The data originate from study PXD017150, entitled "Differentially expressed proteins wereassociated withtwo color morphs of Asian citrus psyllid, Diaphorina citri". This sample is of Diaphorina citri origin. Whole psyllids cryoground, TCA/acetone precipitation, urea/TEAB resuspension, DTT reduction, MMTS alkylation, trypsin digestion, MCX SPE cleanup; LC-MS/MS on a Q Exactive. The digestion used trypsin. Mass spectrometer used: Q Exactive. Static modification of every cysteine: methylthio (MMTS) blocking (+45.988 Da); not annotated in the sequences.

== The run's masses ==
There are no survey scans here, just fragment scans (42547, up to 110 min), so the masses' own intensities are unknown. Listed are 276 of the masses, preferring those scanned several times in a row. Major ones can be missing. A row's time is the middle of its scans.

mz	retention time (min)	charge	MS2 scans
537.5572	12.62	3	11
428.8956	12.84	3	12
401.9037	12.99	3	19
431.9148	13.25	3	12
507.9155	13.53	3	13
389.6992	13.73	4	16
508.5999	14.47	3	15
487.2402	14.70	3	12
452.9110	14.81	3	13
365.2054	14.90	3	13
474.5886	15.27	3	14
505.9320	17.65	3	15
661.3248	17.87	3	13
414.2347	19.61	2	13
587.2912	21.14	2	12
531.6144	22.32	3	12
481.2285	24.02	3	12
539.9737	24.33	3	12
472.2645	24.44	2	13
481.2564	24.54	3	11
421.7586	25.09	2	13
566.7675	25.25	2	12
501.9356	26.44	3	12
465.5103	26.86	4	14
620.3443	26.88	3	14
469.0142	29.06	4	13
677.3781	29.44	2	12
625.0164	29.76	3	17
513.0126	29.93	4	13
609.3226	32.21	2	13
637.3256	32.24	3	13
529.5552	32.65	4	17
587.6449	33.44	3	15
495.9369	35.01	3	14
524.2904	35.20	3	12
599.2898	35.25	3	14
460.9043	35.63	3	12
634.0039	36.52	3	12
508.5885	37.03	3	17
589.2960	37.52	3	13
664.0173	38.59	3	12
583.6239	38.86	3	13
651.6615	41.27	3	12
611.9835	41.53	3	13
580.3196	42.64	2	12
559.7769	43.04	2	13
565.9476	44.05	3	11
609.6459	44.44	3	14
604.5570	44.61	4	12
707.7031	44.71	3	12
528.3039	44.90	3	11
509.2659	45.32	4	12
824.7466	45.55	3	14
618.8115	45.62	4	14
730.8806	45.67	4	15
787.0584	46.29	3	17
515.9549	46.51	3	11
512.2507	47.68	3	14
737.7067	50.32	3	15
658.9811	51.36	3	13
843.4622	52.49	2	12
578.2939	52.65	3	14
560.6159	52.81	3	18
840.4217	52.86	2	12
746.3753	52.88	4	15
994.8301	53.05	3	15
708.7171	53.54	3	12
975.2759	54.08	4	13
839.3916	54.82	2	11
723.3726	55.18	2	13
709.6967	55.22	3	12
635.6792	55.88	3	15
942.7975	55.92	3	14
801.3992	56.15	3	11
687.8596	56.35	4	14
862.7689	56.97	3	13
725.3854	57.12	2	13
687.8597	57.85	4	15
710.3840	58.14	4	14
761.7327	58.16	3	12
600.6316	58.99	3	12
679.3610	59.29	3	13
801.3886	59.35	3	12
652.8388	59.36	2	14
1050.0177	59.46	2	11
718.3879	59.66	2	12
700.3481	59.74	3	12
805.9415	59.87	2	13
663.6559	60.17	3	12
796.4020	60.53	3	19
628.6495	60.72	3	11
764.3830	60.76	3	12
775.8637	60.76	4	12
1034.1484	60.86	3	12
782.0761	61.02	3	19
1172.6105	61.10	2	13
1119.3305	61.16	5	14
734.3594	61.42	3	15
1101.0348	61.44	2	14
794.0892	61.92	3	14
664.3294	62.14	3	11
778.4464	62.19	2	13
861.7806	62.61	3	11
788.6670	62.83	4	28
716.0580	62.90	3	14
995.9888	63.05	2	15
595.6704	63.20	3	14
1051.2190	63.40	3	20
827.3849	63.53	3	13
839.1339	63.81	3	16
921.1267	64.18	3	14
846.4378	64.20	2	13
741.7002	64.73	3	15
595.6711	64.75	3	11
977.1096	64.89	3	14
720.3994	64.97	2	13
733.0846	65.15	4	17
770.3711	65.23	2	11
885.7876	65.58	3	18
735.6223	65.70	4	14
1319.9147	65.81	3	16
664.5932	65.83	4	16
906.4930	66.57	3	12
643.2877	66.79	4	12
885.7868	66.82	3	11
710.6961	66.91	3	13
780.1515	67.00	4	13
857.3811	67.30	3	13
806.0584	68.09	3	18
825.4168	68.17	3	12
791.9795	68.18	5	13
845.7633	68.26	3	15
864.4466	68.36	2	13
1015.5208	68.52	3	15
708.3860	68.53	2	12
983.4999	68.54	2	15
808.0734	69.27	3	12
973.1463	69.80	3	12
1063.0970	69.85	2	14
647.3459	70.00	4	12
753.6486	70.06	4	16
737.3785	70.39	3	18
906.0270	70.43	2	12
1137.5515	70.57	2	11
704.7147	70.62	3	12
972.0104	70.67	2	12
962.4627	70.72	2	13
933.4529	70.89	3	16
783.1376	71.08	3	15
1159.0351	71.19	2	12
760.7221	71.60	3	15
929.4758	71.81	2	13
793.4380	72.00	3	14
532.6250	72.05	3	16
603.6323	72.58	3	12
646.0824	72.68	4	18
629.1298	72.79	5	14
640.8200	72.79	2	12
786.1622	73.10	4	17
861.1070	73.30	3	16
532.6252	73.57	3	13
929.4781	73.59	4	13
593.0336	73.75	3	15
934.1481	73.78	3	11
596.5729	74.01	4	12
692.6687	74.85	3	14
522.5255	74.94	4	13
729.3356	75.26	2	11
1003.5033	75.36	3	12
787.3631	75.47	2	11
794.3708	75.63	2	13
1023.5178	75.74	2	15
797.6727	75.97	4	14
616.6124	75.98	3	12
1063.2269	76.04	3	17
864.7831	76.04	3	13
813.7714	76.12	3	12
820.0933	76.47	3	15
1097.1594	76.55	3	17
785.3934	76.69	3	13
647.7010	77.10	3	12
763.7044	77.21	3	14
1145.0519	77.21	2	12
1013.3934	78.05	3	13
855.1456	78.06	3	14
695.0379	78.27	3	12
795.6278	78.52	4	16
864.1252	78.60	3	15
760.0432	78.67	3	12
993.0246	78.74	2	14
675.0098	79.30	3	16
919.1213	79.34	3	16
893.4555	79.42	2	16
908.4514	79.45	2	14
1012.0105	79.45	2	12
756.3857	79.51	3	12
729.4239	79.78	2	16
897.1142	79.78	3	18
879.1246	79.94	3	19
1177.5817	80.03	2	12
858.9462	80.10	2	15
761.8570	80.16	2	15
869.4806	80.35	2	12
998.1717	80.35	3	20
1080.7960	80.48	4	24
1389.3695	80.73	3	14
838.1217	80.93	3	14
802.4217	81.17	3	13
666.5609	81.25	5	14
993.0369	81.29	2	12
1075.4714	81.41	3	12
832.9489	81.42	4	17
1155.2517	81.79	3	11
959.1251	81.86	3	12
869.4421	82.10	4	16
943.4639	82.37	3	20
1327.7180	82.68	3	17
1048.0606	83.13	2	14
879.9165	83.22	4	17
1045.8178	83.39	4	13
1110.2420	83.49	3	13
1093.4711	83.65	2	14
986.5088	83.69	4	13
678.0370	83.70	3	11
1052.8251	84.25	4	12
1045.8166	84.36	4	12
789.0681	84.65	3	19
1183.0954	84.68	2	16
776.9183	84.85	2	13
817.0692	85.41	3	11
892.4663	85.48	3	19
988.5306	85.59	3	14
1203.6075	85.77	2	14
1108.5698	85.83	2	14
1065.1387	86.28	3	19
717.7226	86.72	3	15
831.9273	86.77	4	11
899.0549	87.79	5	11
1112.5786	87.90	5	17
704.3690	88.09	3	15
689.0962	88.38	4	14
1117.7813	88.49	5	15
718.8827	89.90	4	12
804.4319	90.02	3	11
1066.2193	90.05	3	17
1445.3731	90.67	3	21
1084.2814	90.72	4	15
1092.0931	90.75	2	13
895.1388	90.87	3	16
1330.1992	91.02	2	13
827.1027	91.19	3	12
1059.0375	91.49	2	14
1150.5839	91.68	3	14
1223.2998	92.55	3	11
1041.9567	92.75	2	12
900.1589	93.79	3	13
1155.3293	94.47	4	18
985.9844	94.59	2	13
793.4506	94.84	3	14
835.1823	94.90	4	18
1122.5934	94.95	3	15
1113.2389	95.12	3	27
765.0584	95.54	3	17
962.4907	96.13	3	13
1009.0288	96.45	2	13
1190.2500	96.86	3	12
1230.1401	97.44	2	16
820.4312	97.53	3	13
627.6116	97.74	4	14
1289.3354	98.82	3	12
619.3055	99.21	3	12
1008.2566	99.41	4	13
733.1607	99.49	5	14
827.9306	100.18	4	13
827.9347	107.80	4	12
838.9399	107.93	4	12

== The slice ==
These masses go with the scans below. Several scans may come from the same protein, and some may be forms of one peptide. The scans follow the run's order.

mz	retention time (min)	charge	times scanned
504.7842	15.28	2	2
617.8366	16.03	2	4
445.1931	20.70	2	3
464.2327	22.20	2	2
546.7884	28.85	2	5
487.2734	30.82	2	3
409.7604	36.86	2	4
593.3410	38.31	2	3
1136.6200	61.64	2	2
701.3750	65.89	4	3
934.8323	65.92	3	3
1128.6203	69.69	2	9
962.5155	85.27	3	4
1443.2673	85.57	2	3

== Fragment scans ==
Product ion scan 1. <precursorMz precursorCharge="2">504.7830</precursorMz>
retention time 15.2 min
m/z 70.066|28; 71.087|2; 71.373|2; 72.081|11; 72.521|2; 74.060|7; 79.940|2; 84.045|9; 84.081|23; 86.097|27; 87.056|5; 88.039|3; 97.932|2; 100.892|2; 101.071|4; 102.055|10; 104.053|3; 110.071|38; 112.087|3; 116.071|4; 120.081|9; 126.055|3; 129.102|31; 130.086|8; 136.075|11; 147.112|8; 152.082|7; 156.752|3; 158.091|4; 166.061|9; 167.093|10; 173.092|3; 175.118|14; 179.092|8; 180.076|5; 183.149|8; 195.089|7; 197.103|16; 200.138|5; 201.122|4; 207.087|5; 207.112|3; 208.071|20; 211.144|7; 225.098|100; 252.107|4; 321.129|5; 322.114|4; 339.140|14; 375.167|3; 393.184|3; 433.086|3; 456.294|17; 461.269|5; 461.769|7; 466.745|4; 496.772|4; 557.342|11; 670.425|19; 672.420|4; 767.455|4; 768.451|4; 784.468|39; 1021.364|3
Candidate: SHNLTPLAR
Confidence in the match: 99%
Protein: 3-ketoacyl-CoA thiolase, mitochondrial isoform X1 (LOC103514425, A0A1S3DBF4)
Peaks accounted for: 225.098 = b2, 784.468 = y7, 110.071 = imm(H), 70.066 = imm(P), 86.097 = imm(L/I), 670.425 = y6, 456.294 = y4, 197.103 = a2, 175.118 = y1, 339.140 = b3, 557.342 = y5, 183.149 = int PL-CO, 74.060 = imm(T), 211.144 = int PL, 87.056 = imm(N), 207.087 = b2-H2O, 321.129 = b3-H2O, 461.269 = y8^2+, 252.107 = int HN, 158.091 = y1-NH3, 322.114 = b3-NH3, 112.087 = imm(R-NH3)

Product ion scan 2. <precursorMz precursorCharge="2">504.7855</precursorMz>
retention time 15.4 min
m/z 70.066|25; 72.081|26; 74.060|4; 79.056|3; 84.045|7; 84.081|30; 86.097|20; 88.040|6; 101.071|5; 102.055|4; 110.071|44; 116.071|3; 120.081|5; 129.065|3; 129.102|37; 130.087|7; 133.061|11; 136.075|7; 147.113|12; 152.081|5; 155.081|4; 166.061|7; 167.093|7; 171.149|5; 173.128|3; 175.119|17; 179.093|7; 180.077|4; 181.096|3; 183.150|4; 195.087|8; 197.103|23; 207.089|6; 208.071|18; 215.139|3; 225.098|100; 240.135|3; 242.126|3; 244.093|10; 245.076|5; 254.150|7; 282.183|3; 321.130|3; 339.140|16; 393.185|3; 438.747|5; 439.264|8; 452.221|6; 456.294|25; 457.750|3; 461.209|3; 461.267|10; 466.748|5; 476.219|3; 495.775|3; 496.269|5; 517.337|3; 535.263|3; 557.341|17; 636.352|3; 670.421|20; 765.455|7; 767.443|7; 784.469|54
The same precursor as scan 1 and at about the same time. Shared peaks include that scan's b2, b3, y1, y4, y5, y6, y7 and y8^2+.
Candidate: SHNLTPLAR
Confidence in the match: 99%
Protein: 3-ketoacyl-CoA thiolase, mitochondrial isoform X1 (LOC103514425, A0A1S3DBF4)
Peaks accounted for: 225.098 = b2, 784.469 = y7, 110.071 = imm(H), 456.294 = y4, 70.066 = imm(P), 197.103 = a2, 670.421 = y6, 86.097 = imm(L/I), 557.341 = y5, 175.119 = y1, 339.140 = b3, 461.267 = y8^2+, 439.264 = y4-NH3, 767.443 = y7-NH3, 207.089 = b2-H2O, 452.221 = b4, 496.269 = parent-NH3^2+, 74.060 = imm(T), 215.139 = int LT, 282.183 = int PLA, 321.130 = b3-H2O, 535.263 = b5-H2O, 495.775 = parent-H2O^2+

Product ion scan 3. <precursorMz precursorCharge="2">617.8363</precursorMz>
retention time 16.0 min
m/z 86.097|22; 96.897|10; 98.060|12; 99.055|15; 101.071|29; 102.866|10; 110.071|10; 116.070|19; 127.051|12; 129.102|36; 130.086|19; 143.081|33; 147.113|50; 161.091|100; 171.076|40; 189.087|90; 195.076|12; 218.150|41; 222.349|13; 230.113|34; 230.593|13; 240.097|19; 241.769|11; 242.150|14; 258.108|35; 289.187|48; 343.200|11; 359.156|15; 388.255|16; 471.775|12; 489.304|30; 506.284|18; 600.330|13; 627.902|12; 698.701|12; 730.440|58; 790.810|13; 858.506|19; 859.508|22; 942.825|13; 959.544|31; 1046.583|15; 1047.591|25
Candidate: TSSTQLQTVAAK
Confidence in the match: 99%
Protein: 3-ketoacyl-CoA thiolase, mitochondrial isoform X1 (LOC103514425, A0A1S3DBF4)
Peaks accounted for: 161.091 = a2, 189.087 = b2, 730.440 = y7, 147.113 = y1, 289.187 = y3, 218.150 = y2, 171.076 = b2-H2O, 129.102 = y1-H2O, 258.108 = b3-H2O, 230.113 = int TQ, 143.081 = int AA, 959.544 = y9, 489.304 = y5, 101.071 = imm(Q), 86.097 = imm(L/I), 858.506 = y8, 130.086 = y1-NH3, 388.255 = y4, 359.156 = b4-H2O, 1046.583 = y10, 242.150 = int QL, 600.330 = y6-NH3, 343.200 = int TQL

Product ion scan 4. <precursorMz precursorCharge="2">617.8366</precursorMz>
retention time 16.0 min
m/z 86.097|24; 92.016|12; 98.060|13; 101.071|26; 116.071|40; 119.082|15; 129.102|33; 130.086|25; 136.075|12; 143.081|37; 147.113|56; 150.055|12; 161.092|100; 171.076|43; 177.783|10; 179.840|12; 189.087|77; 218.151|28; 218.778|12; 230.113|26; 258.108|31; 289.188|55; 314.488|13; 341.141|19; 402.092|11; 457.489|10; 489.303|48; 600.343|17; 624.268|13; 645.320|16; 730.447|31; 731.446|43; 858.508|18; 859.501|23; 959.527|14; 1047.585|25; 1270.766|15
Same precursor as scan 3 and at about the same time. Shared peaks include that scan's b2, y1, y2, y3, y5, y7 and y8.
Candidate: TSSTQLQTVAAK
Confidence in the match: 99%
Protein: 3-ketoacyl-CoA thiolase, mitochondrial isoform X1 (LOC103514425, A0A1S3DBF4)
Peaks accounted for: 161.092 = a2, 189.087 = b2, 147.113 = y1, 289.188 = y3, 489.303 = y5, 171.076 = b2-H2O, 143.081 = int AA, 129.102 = y1-H2O, 730.447 = y7, 258.108 = b3-H2O, 218.151 = y2, 230.113 = int TQ, 101.071 = imm(Q), 130.086 = y1-NH3, 86.097 = imm(L/I), 858.508 = y8, 600.343 = y6-NH3

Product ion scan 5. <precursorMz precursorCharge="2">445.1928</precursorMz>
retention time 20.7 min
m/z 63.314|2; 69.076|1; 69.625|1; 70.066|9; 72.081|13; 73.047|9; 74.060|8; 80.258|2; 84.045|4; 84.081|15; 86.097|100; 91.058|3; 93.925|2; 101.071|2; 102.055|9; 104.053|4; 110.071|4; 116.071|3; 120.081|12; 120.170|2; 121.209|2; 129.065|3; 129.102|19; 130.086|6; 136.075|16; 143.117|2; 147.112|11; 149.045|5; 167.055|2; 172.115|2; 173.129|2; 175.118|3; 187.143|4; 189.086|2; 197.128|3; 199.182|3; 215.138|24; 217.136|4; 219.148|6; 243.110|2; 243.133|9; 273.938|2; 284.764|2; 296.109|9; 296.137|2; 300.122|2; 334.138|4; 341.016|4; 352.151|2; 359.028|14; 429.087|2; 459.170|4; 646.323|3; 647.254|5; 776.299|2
Candidate: LTDTYCK
Confidence in the match: 98%
Protein: 3-ketoacyl-CoA thiolase, mitochondrial isoform X1 (LOC103514425, A0A1S3DBF4)
Peaks accounted for: 86.097 = imm(L/I), 215.138 = b2, 129.102 = y1-H2O, 136.075 = imm(Y), 84.081 = imm(K-NH3), 147.112 = y1, 296.109 = y2, 74.060 = imm(T), 130.086 = y1-NH3, 459.170 = y3, 187.143 = a2, 197.128 = b2-H2O, 776.299 = y6

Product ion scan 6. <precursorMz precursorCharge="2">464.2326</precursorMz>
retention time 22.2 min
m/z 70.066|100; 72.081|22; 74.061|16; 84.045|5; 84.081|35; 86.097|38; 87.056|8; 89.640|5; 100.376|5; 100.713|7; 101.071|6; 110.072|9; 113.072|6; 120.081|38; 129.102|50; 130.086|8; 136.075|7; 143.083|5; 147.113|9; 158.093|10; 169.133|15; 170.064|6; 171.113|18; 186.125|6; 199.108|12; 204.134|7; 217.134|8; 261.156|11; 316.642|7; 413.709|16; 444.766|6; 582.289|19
Candidate: TPFGTYGGK
Confidence in the match: 99%
Protein: 3-ketoacyl-CoA thiolase, mitochondrial isoform X1 (LOC103514425, A0A1S3DBF4)
Peaks accounted for: 70.066 = imm(P), 129.102 = y1-H2O, 120.081 = imm(F), 84.081 = imm(K-NH3), 582.289 = y6, 171.113 = a2, 74.061 = a1, 413.709 = y8^2+, 199.108 = b2, 261.156 = y3, 147.113 = y1, 130.086 = y1-NH3, 204.134 = y2, 136.075 = imm(Y), 186.125 = y2-H2O

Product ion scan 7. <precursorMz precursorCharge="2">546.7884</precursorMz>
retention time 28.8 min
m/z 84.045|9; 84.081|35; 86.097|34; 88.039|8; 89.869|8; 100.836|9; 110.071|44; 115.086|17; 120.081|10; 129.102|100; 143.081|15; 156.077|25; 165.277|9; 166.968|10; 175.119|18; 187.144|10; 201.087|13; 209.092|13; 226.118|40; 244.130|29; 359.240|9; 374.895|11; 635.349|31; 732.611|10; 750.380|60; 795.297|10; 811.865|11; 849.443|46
Candidate: DKVDEFALR
Confidence in the match: 99%
Protein: 3-ketoacyl-CoA thiolase, mitochondrial isoform X1 (LOC103514425, A0A1S3DBF4)
Peaks accounted for: 750.380 = y6, 849.443 = y7, 226.118 = b2-H2O, 84.081 = imm(K-NH3), 86.097 = imm(L/I), 635.349 = y5, 244.130 = b2, 175.119 = y1, 120.081 = imm(F), 359.240 = y3, 84.045 = imm(E-H2O), 88.039 = a1

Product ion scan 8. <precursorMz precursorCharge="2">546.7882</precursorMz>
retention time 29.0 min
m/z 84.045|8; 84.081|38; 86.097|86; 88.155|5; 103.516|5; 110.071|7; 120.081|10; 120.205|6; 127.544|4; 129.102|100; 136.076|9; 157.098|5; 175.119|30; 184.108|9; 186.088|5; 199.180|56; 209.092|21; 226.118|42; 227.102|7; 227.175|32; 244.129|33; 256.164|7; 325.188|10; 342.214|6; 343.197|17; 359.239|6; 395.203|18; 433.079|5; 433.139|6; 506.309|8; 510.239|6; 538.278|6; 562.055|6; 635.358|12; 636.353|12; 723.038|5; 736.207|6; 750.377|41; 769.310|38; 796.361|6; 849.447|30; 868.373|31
Same precursor as scan 7 and at about the same time. Shared peaks include that scan's b2, y1, y3, y5, y6 and y7.
Candidate: DKVDEFALR
Confidence in the match: 99%
Protein: 3-ketoacyl-CoA thiolase, mitochondrial isoform X1 (LOC103514425, A0A1S3DBF4)
Peaks accounted for: 86.097 = imm(L/I), 226.118 = b2-H2O, 750.377 = y6, 84.081 = imm(K-NH3), 244.129 = b2, 175.119 = y1, 849.447 = y7, 343.197 = b3, 635.358 = y5, 120.081 = imm(F), 325.188 = b3-H2O, 84.045 = imm(E-H2O), 506.309 = y4, 227.102 = b2-NH3, 359.239 = y3, 538.278 = parent-NH3^2+, 342.214 = y3-NH3

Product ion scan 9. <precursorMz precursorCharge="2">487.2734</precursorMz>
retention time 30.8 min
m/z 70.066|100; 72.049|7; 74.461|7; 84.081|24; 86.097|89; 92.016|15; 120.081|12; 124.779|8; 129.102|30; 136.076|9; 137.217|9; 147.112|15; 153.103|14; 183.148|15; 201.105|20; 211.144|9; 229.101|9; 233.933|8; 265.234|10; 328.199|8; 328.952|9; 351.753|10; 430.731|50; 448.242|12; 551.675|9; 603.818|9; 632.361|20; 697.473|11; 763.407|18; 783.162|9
Candidate: LPMALTAEK
Confidence in the match: 99%
Protein: 3-ketoacyl-CoA thiolase, mitochondrial isoform X1 (LOC103514425, A0A1S3DBF4)
Peaks accounted for: 70.066 = imm(P), 86.097 = imm(L/I), 430.731 = y8^2+, 129.102 = y1-H2O, 84.081 = imm(K-NH3), 201.105 = int PM-CO, 632.361 = y6, 763.407 = y7, 147.112 = y1, 183.148 = a2, 448.242 = y4, 229.101 = int PM, 211.144 = b2

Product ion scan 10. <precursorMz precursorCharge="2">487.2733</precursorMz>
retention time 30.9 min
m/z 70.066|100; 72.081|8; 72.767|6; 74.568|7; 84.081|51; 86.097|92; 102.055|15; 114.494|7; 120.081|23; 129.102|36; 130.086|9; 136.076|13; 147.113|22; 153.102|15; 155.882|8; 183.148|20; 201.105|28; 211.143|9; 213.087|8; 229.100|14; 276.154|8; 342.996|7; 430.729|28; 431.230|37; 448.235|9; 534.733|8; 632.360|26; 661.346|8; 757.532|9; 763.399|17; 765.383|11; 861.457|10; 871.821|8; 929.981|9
Same precursor as scan 9 and at about the same time. Shared peaks include scan 9's b2, y1, y4, y6, y7 and y8^2+.
Candidate: LPMALTAEK
Confidence in the match: 99%
Protein: 3-ketoacyl-CoA thiolase, mitochondrial isoform X1 (LOC103514425, A0A1S3DBF4)
Peaks accounted for: 70.066 = imm(P), 86.097 = imm(L/I), 84.081 = imm(K-NH3), 129.102 = y1-H2O, 430.729 = y8^2+, 201.105 = int PM-CO, 632.360 = y6, 147.113 = y1, 183.148 = a2, 763.399 = y7, 102.055 = imm(E), 229.100 = int PM, 448.235 = y4, 211.143 = b2, 130.086 = y1-NH3, 276.154 = y2

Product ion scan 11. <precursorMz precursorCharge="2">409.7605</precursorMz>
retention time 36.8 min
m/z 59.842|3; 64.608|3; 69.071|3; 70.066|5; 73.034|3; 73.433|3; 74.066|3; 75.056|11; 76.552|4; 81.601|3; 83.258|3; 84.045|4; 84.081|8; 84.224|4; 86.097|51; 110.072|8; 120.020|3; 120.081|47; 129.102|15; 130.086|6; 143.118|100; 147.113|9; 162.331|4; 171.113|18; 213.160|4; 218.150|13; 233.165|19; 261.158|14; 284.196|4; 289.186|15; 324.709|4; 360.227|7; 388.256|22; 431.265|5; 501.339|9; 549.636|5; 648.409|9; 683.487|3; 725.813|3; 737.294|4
Candidate: GIFIVAAK
Confidence in the match: 99%
Protein: 3-ketoacyl-CoA thiolase, mitochondrial isoform X1 (LOC103514425, A0A1S3DBF4)
Peaks accounted for: 143.118 = a2, 86.097 = imm(L/I), 120.081 = imm(F), 388.256 = y4, 233.165 = int IF-CO, 171.113 = b2, 289.186 = y3, 129.102 = y1-H2O, 261.158 = int IF, 218.150 = y2, 648.409 = y6, 501.339 = y5, 147.113 = y1, 84.081 = imm(K-NH3), 360.227 = int FIV, 130.086 = y1-NH3, 431.265 = b4, 284.196 = int IVA, 213.160 = int IV, 324.709 = y6^2+

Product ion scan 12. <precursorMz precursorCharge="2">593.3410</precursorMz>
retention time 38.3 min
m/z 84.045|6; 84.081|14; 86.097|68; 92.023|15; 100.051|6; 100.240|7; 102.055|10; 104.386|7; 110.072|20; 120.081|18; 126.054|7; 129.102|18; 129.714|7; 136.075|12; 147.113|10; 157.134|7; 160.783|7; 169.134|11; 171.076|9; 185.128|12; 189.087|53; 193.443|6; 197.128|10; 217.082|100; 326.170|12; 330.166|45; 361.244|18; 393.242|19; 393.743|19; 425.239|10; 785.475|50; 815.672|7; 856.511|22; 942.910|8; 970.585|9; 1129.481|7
Candidate: SEIAPVEVTIK
Confidence in the match: 99%
Protein: 3-ketoacyl-CoA thiolase, mitochondrial isoform X1 (LOC103514425, A0A1S3DBF4)
Peaks accounted for: 217.082 = b2, 86.097 = imm(L/I), 189.087 = a2, 785.475 = y7, 330.166 = b3, 856.511 = y8, 393.743 = y7^2+ isotope, 393.242 = y7^2+, 129.102 = y1-H2O, 361.244 = y3, 84.081 = imm(K-NH3), 326.170 = int PVE, 185.128 = int IA, 169.134 = int PV-CO, 197.128 = int PV, 102.055 = imm(E), 425.239 = int PVEV, 147.113 = y1, 157.134 = int IA-CO, 84.045 = imm(E-H2O)

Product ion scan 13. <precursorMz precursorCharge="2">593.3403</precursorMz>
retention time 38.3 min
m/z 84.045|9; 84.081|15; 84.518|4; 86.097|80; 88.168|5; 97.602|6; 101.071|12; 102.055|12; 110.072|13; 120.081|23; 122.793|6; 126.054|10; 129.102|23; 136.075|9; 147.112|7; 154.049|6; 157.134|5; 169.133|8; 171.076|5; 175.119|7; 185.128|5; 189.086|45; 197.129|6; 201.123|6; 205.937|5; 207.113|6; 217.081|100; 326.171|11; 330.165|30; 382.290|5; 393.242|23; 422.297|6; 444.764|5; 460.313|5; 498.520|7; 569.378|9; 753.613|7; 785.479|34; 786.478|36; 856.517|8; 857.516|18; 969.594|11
The same precursor as scan 12 and at about the same time. The peaks in common include that scan's b2, b3, y1, y7, y7^2+ and y8.
Candidate: SEIAPVEVTIK
Confidence in the match: 99%
Protein: 3-ketoacyl-CoA thiolase, mitochondrial isoform X1 (LOC103514425, A0A1S3DBF4)
Peaks accounted for: 217.081 = b2, 86.097 = imm(L/I), 189.086 = a2, 785.479 = y7, 330.165 = b3, 129.102 = y1-H2O, 393.242 = y7^2+, 84.081 = imm(K-NH3), 102.055 = imm(E), 326.171 = int PVE, 969.594 = y9, 84.045 = imm(E-H2O), 169.133 = int PV-CO, 856.517 = y8, 147.112 = y1, 201.123 = int VT, 197.129 = int PV, 157.134 = int IA-CO, 185.128 = int IA, 460.313 = y4

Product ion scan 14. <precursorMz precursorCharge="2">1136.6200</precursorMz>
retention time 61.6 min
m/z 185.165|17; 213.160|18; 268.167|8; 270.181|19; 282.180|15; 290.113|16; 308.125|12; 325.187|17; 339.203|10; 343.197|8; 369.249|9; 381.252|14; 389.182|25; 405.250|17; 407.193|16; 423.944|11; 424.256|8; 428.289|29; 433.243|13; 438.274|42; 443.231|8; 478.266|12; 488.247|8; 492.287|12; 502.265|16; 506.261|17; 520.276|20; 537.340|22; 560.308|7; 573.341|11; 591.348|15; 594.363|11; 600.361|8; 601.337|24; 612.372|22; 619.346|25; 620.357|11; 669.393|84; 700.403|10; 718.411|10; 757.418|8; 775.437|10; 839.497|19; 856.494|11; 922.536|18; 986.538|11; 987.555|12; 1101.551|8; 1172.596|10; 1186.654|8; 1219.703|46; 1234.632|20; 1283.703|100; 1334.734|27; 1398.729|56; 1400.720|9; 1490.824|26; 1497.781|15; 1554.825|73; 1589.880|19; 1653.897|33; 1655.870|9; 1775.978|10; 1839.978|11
Candidate: LVGYSVVGVDPSIM(+15.99)GIGPSPAIK
Confidence in the match: 99%
Protein: 3-ketoacyl-CoA thiolase, mitochondrial isoform X1 (LOC103514425, A0A1S3DBF4)
Peaks accounted for: 1283.703 = y13, 669.393 = y7, 1554.825 = y16, 1398.729 = y14, 1219.703 = y13-CH4SO, 1653.897 = y17, 428.289 = y4, 1334.734 = y14-CH4SO, 1490.824 = y16-CH4SO, 619.346 = b6, 601.337 = b6-H2O, 612.372 = y6, 520.276 = b5, 839.497 = y9, 1589.880 = y17-CH4SO, 270.181 = b3, 213.160 = b2, 922.536 = y10-CH4SO, 185.165 = a2, 405.250 = a4, 325.187 = int GIGP, 407.193 = int VGYS, 502.265 = b5-H2O, 290.113 = int GYS-H2O, 591.348 = a6, 1497.781 = y15, 282.180 = int PAI, 433.243 = b4, 308.125 = int GYS, 986.538 = y10, 856.494 = b9-H2O, 1839.978 = y19, 594.363 = y6-H2O, 775.437 = b8, 718.411 = b7, 700.403 = b7-H2O, 268.167 = int IGP, 343.197 = int SVVG, 1186.654 = y12, 757.418 = b8-H2O

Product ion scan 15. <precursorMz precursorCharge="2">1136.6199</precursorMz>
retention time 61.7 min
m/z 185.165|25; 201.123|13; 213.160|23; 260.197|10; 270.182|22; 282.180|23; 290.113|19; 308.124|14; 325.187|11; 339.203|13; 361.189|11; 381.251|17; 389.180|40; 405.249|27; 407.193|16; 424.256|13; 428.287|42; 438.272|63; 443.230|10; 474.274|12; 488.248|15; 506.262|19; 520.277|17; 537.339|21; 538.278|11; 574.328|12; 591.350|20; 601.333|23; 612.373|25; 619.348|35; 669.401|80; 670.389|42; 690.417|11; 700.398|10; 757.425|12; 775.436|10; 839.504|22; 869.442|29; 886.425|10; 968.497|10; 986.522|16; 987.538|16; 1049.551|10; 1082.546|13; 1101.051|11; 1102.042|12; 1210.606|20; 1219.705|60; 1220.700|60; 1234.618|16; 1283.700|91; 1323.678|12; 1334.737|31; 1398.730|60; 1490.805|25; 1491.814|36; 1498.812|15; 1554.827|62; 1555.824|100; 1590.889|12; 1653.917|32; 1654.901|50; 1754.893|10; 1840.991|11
Same precursor as scan 14 and at about the same time. The peaks in common include that scan's y6, y7, y9, y10, y13, y14, y16 and y17.
Candidate: LVGYSVVGVDPSIM(+15.99)GIGPSPAIK
Confidence in the match: 99%
Protein: 3-ketoacyl-CoA thiolase, mitochondrial isoform X1 (LOC103514425, A0A1S3DBF4)
Peaks accounted for: 1555.824 = y16 isotope, 1283.700 = y13, 669.401 = y7, 1554.827 = y16, 1398.730 = y14, 1220.700 = y13-CH4SO isotope, 1219.705 = y13-CH4SO, 428.287 = y4, 619.348 = b6, 1653.917 = y17, 1334.737 = y14-CH4SO, 612.373 = y6, 185.165 = a2, 601.333 = b6-H2O, 213.160 = b2, 282.180 = int PAI, 270.182 = b3, 839.504 = y9, 591.350 = a6, 290.113 = int GYS-H2O, 520.277 = b5, 407.193 = int VGYS, 986.522 = y10, 308.124 = int GYS, 757.425 = b8-H2O, 325.187 = int GIGP, 775.436 = b8, 260.197 = y2, 700.398 = b7-H2O

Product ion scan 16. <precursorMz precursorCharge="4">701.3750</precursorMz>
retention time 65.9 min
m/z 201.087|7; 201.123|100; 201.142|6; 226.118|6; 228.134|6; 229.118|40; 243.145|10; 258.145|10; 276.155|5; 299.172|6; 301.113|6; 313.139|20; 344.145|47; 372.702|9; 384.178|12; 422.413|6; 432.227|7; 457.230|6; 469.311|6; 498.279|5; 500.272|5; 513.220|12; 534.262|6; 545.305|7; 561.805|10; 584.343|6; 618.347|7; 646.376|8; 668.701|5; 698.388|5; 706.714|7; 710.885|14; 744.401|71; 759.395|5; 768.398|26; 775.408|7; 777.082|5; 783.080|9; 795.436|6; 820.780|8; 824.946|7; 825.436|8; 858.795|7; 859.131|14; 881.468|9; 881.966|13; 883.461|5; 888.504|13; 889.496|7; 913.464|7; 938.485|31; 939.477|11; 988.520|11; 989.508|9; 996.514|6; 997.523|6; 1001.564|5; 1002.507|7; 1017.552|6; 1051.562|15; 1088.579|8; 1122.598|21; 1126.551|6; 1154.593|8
Candidate: DLDLDINKLNLN(+0.98)GGAIALGHPLGASGSR
Confidence in the match: 99%
Protein: 3-ketoacyl-CoA thiolase, mitochondrial isoform X1 (LOC103514425, A0A1S3DBF4)
Peaks accounted for: 201.123 = a2, 744.401 = y8, 344.145 = b3, 229.118 = b2, 938.485 = y10, 768.398 = y17^2+, 1122.598 = y12, 1051.562 = y11, 710.885 = y16^2+, 859.131 = y26^3+ isotope, 881.966 = y19^2+, 243.145 = int NK, 561.805 = y12^2+, 372.702 = y8^2+, 881.468 = y9, 1154.593 = b10, 618.347 = y13^2+, 824.946 = y18^2+, 775.408 = b15-H2O^2+, 706.714 = y22^3+, 432.227 = y9-H2O^2+, 858.795 = y26^3+, 457.230 = b4, 534.262 = y6, 301.113 = int N(+0.98)GGA, 469.311 = int INKL, 299.172 = int GGAI, 228.134 = int IN, 759.395 = y17-H2O^2+, 668.701 = y21^3+

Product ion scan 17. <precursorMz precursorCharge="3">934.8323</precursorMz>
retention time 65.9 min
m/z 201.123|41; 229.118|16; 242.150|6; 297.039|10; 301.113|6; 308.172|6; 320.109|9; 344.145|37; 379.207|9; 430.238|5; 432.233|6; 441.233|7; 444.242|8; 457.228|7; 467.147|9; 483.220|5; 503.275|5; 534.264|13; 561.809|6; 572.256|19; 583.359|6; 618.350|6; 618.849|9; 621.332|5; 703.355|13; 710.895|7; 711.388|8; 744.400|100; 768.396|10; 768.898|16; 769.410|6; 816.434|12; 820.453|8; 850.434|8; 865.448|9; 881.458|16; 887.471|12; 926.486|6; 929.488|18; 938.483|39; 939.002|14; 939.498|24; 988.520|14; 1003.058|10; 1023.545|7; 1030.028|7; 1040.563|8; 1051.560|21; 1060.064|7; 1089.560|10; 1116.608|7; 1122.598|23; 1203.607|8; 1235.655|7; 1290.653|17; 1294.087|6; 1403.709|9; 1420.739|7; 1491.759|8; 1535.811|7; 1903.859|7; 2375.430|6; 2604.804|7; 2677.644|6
The same neutral mass as scan 16, in a different charge state and at about the same time. Shared peaks include that scan's y9, y10, y11, y12, y12^2+, y13^2+, y16^2+ and y17^2+.
Candidate: DLDLDINKLNLN(+0.98)GGAIALGHPLGASGSR
Confidence in the match: 90%
Protein: 3-ketoacyl-CoA thiolase, mitochondrial isoform X1 (LOC103514425, A0A1S3DBF4)
Peaks accounted for: 744.400 = y8, 201.123 = a2, 938.483 = y10, 344.145 = b3, 1122.598 = y12, 1051.560 = y11, 572.256 = b5, 929.488 = y20-H2O^2+, 768.898 = y17^2+ isotope, 229.118 = b2, 881.458 = y9, 534.264 = y6, 816.434 = y18-NH3^2+, 768.396 = y17^2+, 379.207 = int ALGH, 820.453 = y25^3+, 1040.563 = b9, 710.895 = y16^2+, 441.233 = y9^2+, 1023.545 = b9-NH3, 457.228 = b4, 1535.811 = y17, 308.172 = int LGH, 301.113 = int N(+0.98)GGA, 432.233 = y9-H2O^2+, 561.809 = y12^2+, 242.150 = int GAI, 618.350 = y13^2+

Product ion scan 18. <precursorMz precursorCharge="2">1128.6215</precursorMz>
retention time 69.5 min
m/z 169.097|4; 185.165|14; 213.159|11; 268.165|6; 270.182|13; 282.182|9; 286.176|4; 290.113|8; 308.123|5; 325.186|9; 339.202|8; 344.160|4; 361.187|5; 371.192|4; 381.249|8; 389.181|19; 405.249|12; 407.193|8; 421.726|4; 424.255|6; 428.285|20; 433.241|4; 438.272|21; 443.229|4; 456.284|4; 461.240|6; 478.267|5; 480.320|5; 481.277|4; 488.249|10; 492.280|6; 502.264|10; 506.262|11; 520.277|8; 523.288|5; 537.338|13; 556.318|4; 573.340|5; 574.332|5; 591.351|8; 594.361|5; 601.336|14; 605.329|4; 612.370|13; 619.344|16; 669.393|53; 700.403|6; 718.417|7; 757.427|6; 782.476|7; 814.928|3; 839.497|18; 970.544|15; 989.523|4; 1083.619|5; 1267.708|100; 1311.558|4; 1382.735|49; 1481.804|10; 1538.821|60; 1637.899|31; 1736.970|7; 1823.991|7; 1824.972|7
Compared with scan 15, the neutral mass is about 16.00 Da lighter. Shared peaks include scan 15's b2, b3, b5, b6, y4, y6, y7 and y9. Moved by the same mass: scan 15's y10 to 970.544, y13 to 1267.708, y14 to 1382.735, y16 to 1538.821, y17 to 1637.899.
Candidate: LVGYSVVGVDPSIMGIGPSPAIK
Confidence in the match: 99%
Protein: 3-ketoacyl-CoA thiolase, mitochondrial isoform X1 (LOC103514425, A0A1S3DBF4)
Peaks accounted for: 1267.708 = y13, 1538.821 = y16, 669.393 = y7, 1382.735 = y14, 1637.899 = y17, 428.285 = y4, 839.497 = y9, 619.344 = b6, 970.544 = y10, 601.336 = b6-H2O, 185.165 = a2, 270.182 = b3, 612.370 = y6, 405.249 = a4, 213.159 = b2, 502.264 = b5-H2O, 1481.804 = y15, 282.182 = int PAI, 325.186 = int GIGP, 591.351 = a6, 407.193 = int VGYS, 520.277 = b5, 290.113 = int GYS-H2O, 1736.970 = y18, 782.476 = y8, 1823.991 = y19, 718.417 = b7, 492.280 = a5, 700.403 = b7-H2O, 268.165 = int IGP, 757.427 = b8-H2O, 1083.619 = y11, 308.123 = int GYS, 594.361 = y6-H2O, 433.241 = b4, 169.097 = int PA, 286.176 = int SVV, 989.523 = b10, 371.192 = int VGVD

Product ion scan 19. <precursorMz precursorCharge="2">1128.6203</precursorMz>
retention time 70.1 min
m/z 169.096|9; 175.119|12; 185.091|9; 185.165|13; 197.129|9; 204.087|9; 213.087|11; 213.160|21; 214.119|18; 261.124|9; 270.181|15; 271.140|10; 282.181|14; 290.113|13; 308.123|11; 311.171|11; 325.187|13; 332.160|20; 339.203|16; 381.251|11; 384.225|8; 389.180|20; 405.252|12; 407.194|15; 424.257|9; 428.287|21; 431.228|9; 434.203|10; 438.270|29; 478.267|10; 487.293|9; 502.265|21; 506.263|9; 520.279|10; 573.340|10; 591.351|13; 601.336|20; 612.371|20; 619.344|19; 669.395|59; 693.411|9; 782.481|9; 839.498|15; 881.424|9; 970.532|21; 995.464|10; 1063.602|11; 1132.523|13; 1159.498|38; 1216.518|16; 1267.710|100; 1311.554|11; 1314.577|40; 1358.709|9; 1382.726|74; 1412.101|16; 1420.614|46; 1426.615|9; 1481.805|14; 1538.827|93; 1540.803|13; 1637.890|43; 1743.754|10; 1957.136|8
The same precursor as scan 18. The peaks in common include scan 18's y8, y9, y10, y13, y14, y15, y16 and y17.
Candidate: LVGYSVVGVDPSIMGIGPSPAIK
Confidence in the match: 99%
Protein: 3-ketoacyl-CoA thiolase, mitochondrial isoform X1 (LOC103514425, A0A1S3DBF4)
Peaks accounted for: 1267.710 = y13, 1538.827 = y16, 1382.726 = y14, 669.395 = y7, 1637.890 = y17, 970.532 = y10, 213.160 = b2, 428.287 = y4, 502.265 = b5-H2O, 601.336 = b6-H2O, 612.371 = y6, 619.344 = b6, 270.181 = b3, 839.498 = y9, 407.194 = int VGYS, 282.181 = int PAI, 1481.805 = y15, 290.113 = int GYS-H2O, 325.187 = int GIGP, 185.165 = a2, 591.351 = a6, 308.123 = int GYS, 213.087 = int DP, 520.279 = b5, 782.481 = y8, 185.091 = int PS, 169.096 = int PA

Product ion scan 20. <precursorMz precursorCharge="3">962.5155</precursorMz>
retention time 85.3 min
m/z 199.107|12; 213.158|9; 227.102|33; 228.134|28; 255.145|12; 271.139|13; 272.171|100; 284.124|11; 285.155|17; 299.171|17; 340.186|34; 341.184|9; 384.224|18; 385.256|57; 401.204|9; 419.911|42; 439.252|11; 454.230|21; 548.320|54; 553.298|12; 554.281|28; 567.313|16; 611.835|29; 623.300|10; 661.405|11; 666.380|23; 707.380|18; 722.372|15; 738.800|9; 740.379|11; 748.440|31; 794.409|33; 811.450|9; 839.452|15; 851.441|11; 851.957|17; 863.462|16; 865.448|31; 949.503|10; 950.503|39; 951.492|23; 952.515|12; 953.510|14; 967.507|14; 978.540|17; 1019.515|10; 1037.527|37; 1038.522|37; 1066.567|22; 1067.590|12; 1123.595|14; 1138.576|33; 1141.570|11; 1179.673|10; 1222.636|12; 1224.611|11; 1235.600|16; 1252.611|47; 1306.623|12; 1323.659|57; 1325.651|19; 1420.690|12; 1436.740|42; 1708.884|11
Candidate: INPELVDSVVIGNVLANTSSDSIYLPR
Confidence in the match: 99%
Protein: 3-ketoacyl-CoA thiolase, mitochondrial isoform X1 (LOC103514425, A0A1S3DBF4)
Peaks accounted for: 272.171 = y2, 1323.659 = y12, 385.256 = y3, 548.320 = y4, 1252.611 = y11, 1436.740 = y13, 950.503 = y8, 1037.527 = y9, 1038.522 = y9 isotope, 340.186 = int PEL, 1138.576 = y10, 227.102 = int PE, 748.440 = y6, 554.281 = int PELVD, 228.134 = b2, 951.492 = y18-NH3^2+, 666.380 = b6, 1066.567 = b10, 454.230 = b4, 384.224 = int VIGN, 299.171 = int LAN, 285.155 = int IGN, 567.313 = b5, 1235.600 = y11-NH3, 863.462 = y7, 967.507 = b9, 271.139 = int GNV, 1306.623 = y12-NH3, 199.107 = int PE-CO, 255.145 = y2-NH3, 661.405 = y5, 1019.515 = y9-H2O, 949.503 = b9-H2O, 1179.673 = b11, 401.204 = int VDSV, 213.158 = int LV

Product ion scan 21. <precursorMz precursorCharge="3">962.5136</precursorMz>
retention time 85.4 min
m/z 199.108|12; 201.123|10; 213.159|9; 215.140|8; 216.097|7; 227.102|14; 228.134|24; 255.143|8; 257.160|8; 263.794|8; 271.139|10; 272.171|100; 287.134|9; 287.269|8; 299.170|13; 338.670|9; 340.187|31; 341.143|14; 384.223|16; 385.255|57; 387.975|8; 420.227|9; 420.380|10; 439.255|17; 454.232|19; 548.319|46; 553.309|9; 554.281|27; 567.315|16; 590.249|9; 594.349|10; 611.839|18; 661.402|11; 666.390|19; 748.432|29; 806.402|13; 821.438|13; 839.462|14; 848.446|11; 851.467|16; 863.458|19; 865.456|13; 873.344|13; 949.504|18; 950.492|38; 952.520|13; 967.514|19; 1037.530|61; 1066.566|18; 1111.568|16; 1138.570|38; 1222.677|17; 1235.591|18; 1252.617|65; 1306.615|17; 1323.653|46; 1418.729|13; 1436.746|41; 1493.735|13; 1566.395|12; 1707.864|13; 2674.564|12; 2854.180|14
Same precursor as scan 20 and at about the same time. The peaks in common include scan 20's y6, y7, y8, y9, y10, y11, y12 and y13.
Candidate: INPELVDSVVIGNVLANTSSDSIYLPR
Confidence in the match: 99%
Protein: 3-ketoacyl-CoA thiolase, mitochondrial isoform X1 (LOC103514425, A0A1S3DBF4)
Peaks accounted for: 272.171 = y2, 1252.617 = y11, 1037.530 = y9, 385.255 = y3, 548.319 = y4, 1323.653 = y12, 1436.746 = y13, 1138.570 = y10, 950.492 = y8, 340.187 = int PEL, 748.432 = y6, 554.281 = int PELVD, 228.134 = b2, 666.390 = b6, 863.458 = y7, 967.514 = b9, 454.232 = b4, 949.504 = b9-H2O, 1235.591 = y11-NH3, 1066.566 = b10, 439.255 = int PELV, 1306.615 = y12-NH3, 384.223 = int VIGN, 567.315 = b5, 341.143 = int NPE, 227.102 = int PE, 299.170 = int LAN, 1418.729 = y13-H2O, 199.108 = int PE-CO, 661.402 = y5, 271.139 = int GNV, 201.123 = int SI, 213.159 = int LV, 287.134 = int ANT, 255.143 = y2-NH3, 216.097 = int NT

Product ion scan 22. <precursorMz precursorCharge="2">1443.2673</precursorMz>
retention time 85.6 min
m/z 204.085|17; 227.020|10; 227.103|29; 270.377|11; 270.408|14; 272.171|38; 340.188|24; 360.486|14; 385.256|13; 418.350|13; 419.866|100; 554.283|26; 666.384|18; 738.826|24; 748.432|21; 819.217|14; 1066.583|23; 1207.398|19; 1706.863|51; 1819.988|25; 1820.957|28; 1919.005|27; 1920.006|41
Same neutral mass as scan 21, at another charge and at about the same time. Recurring here: that scan's b6, b10, y2, y3 and y6.
Candidate: INPELVDSVVIGNVLANTSSDSIYLPR
Confidence in the match: 90%
Protein: 3-ketoacyl-CoA thiolase, mitochondrial isoform X1 (LOC103514425, A0A1S3DBF4)
Peaks accounted for: 1706.863 = y16, 1920.006 = y18 isotope, 272.171 = y2, 1919.005 = y18, 554.283 = int PELVD, 1819.988 = y17, 340.188 = int PEL, 1066.583 = b10, 748.432 = y6, 666.384 = b6, 385.256 = y3

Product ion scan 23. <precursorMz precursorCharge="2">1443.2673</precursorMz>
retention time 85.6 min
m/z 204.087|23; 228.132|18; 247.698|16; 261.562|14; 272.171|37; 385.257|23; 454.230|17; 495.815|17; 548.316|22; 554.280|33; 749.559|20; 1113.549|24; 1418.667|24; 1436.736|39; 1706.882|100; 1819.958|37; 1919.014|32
The same precursor as scan 22 and at about the same time. Recurring here: scan 22's y2, y3, y16, y17 and y18.
Candidate: INPELVDSVVIGNVLANTSSDSIYLPR
Confidence in the match: 90%
Protein: 3-ketoacyl-CoA thiolase, mitochondrial isoform X1 (LOC103514425, A0A1S3DBF4)
Peaks accounted for: 1706.882 = y16, 1436.736 = y13, 272.171 = y2, 1819.958 = y17, 554.280 = int PELVD, 1919.014 = y18, 385.257 = y3, 548.316 = y4, 228.132 = b2, 454.230 = b4

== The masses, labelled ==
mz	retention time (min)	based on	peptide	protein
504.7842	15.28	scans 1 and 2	SHNLTPLAR	3-ketoacyl-CoA thiolase, mitochondrial isoform X1 (A0A1S3DBF4)
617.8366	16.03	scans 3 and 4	TSSTQLQTVAAK	3-ketoacyl-CoA thiolase, mitochondrial isoform X1 (A0A1S3DBF4)
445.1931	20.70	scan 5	LTDTYCK	3-ketoacyl-CoA thiolase, mitochondrial isoform X1 (A0A1S3DBF4)
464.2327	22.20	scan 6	TPFGTYGGK	3-ketoacyl-CoA thiolase, mitochondrial isoform X1 (A0A1S3DBF4)
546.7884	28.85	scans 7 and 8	DKVDEFALR	3-ketoacyl-CoA thiolase, mitochondrial isoform X1 (A0A1S3DBF4)
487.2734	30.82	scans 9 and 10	LPMALTAEK	3-ketoacyl-CoA thiolase, mitochondrial isoform X1 (A0A1S3DBF4)
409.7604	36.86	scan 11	GIFIVAAK	3-ketoacyl-CoA thiolase, mitochondrial isoform X1 (A0A1S3DBF4)
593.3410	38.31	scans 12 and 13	SEIAPVEVTIK	3-ketoacyl-CoA thiolase, mitochondrial isoform X1 (A0A1S3DBF4)
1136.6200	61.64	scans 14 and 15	LVGYSVVGVDPSIM(+15.99)GIGPSPAIK	3-ketoacyl-CoA thiolase, mitochondrial isoform X1 (A0A1S3DBF4)
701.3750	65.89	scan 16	DLDLDINKLNLN(+0.98)GGAIALGHPLGASGSR	3-ketoacyl-CoA thiolase, mitochondrial isoform X1 (A0A1S3DBF4)
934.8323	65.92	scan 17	DLDLDINKLNLN(+0.98)GGAIALGHPLGASGSR	3-ketoacyl-CoA thiolase, mitochondrial isoform X1 (A0A1S3DBF4)
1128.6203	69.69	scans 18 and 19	LVGYSVVGVDPSIMGIGPSPAIK	3-ketoacyl-CoA thiolase, mitochondrial isoform X1 (A0A1S3DBF4)
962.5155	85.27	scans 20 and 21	INPELVDSVVIGNVLANTSSDSIYLPR	3-ketoacyl-CoA thiolase, mitochondrial isoform X1 (A0A1S3DBF4)
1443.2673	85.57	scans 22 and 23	INPELVDSVVIGNVLANTSSDSIYLPR	3-ketoacyl-CoA thiolase, mitochondrial isoform X1 (A0A1S3DBF4)

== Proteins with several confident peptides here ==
- Scans 1, 2, 3, 4, 5, 6, 7, 8, 9, 10, 11, 12, 13, 14, 15, 16, 17, 18, 19, 20, 21, 22 and 23: 11 peptides of 3-ketoacyl-CoA thiolase, mitochondrial isoform X1 (LOC103514425, A0A1S3DBF4). These scans cover residues 7-14, 16-24, 28-39, 47-73, 154-169, 179-187, 203-213, 272-303 and 335-362 of its 398 residues.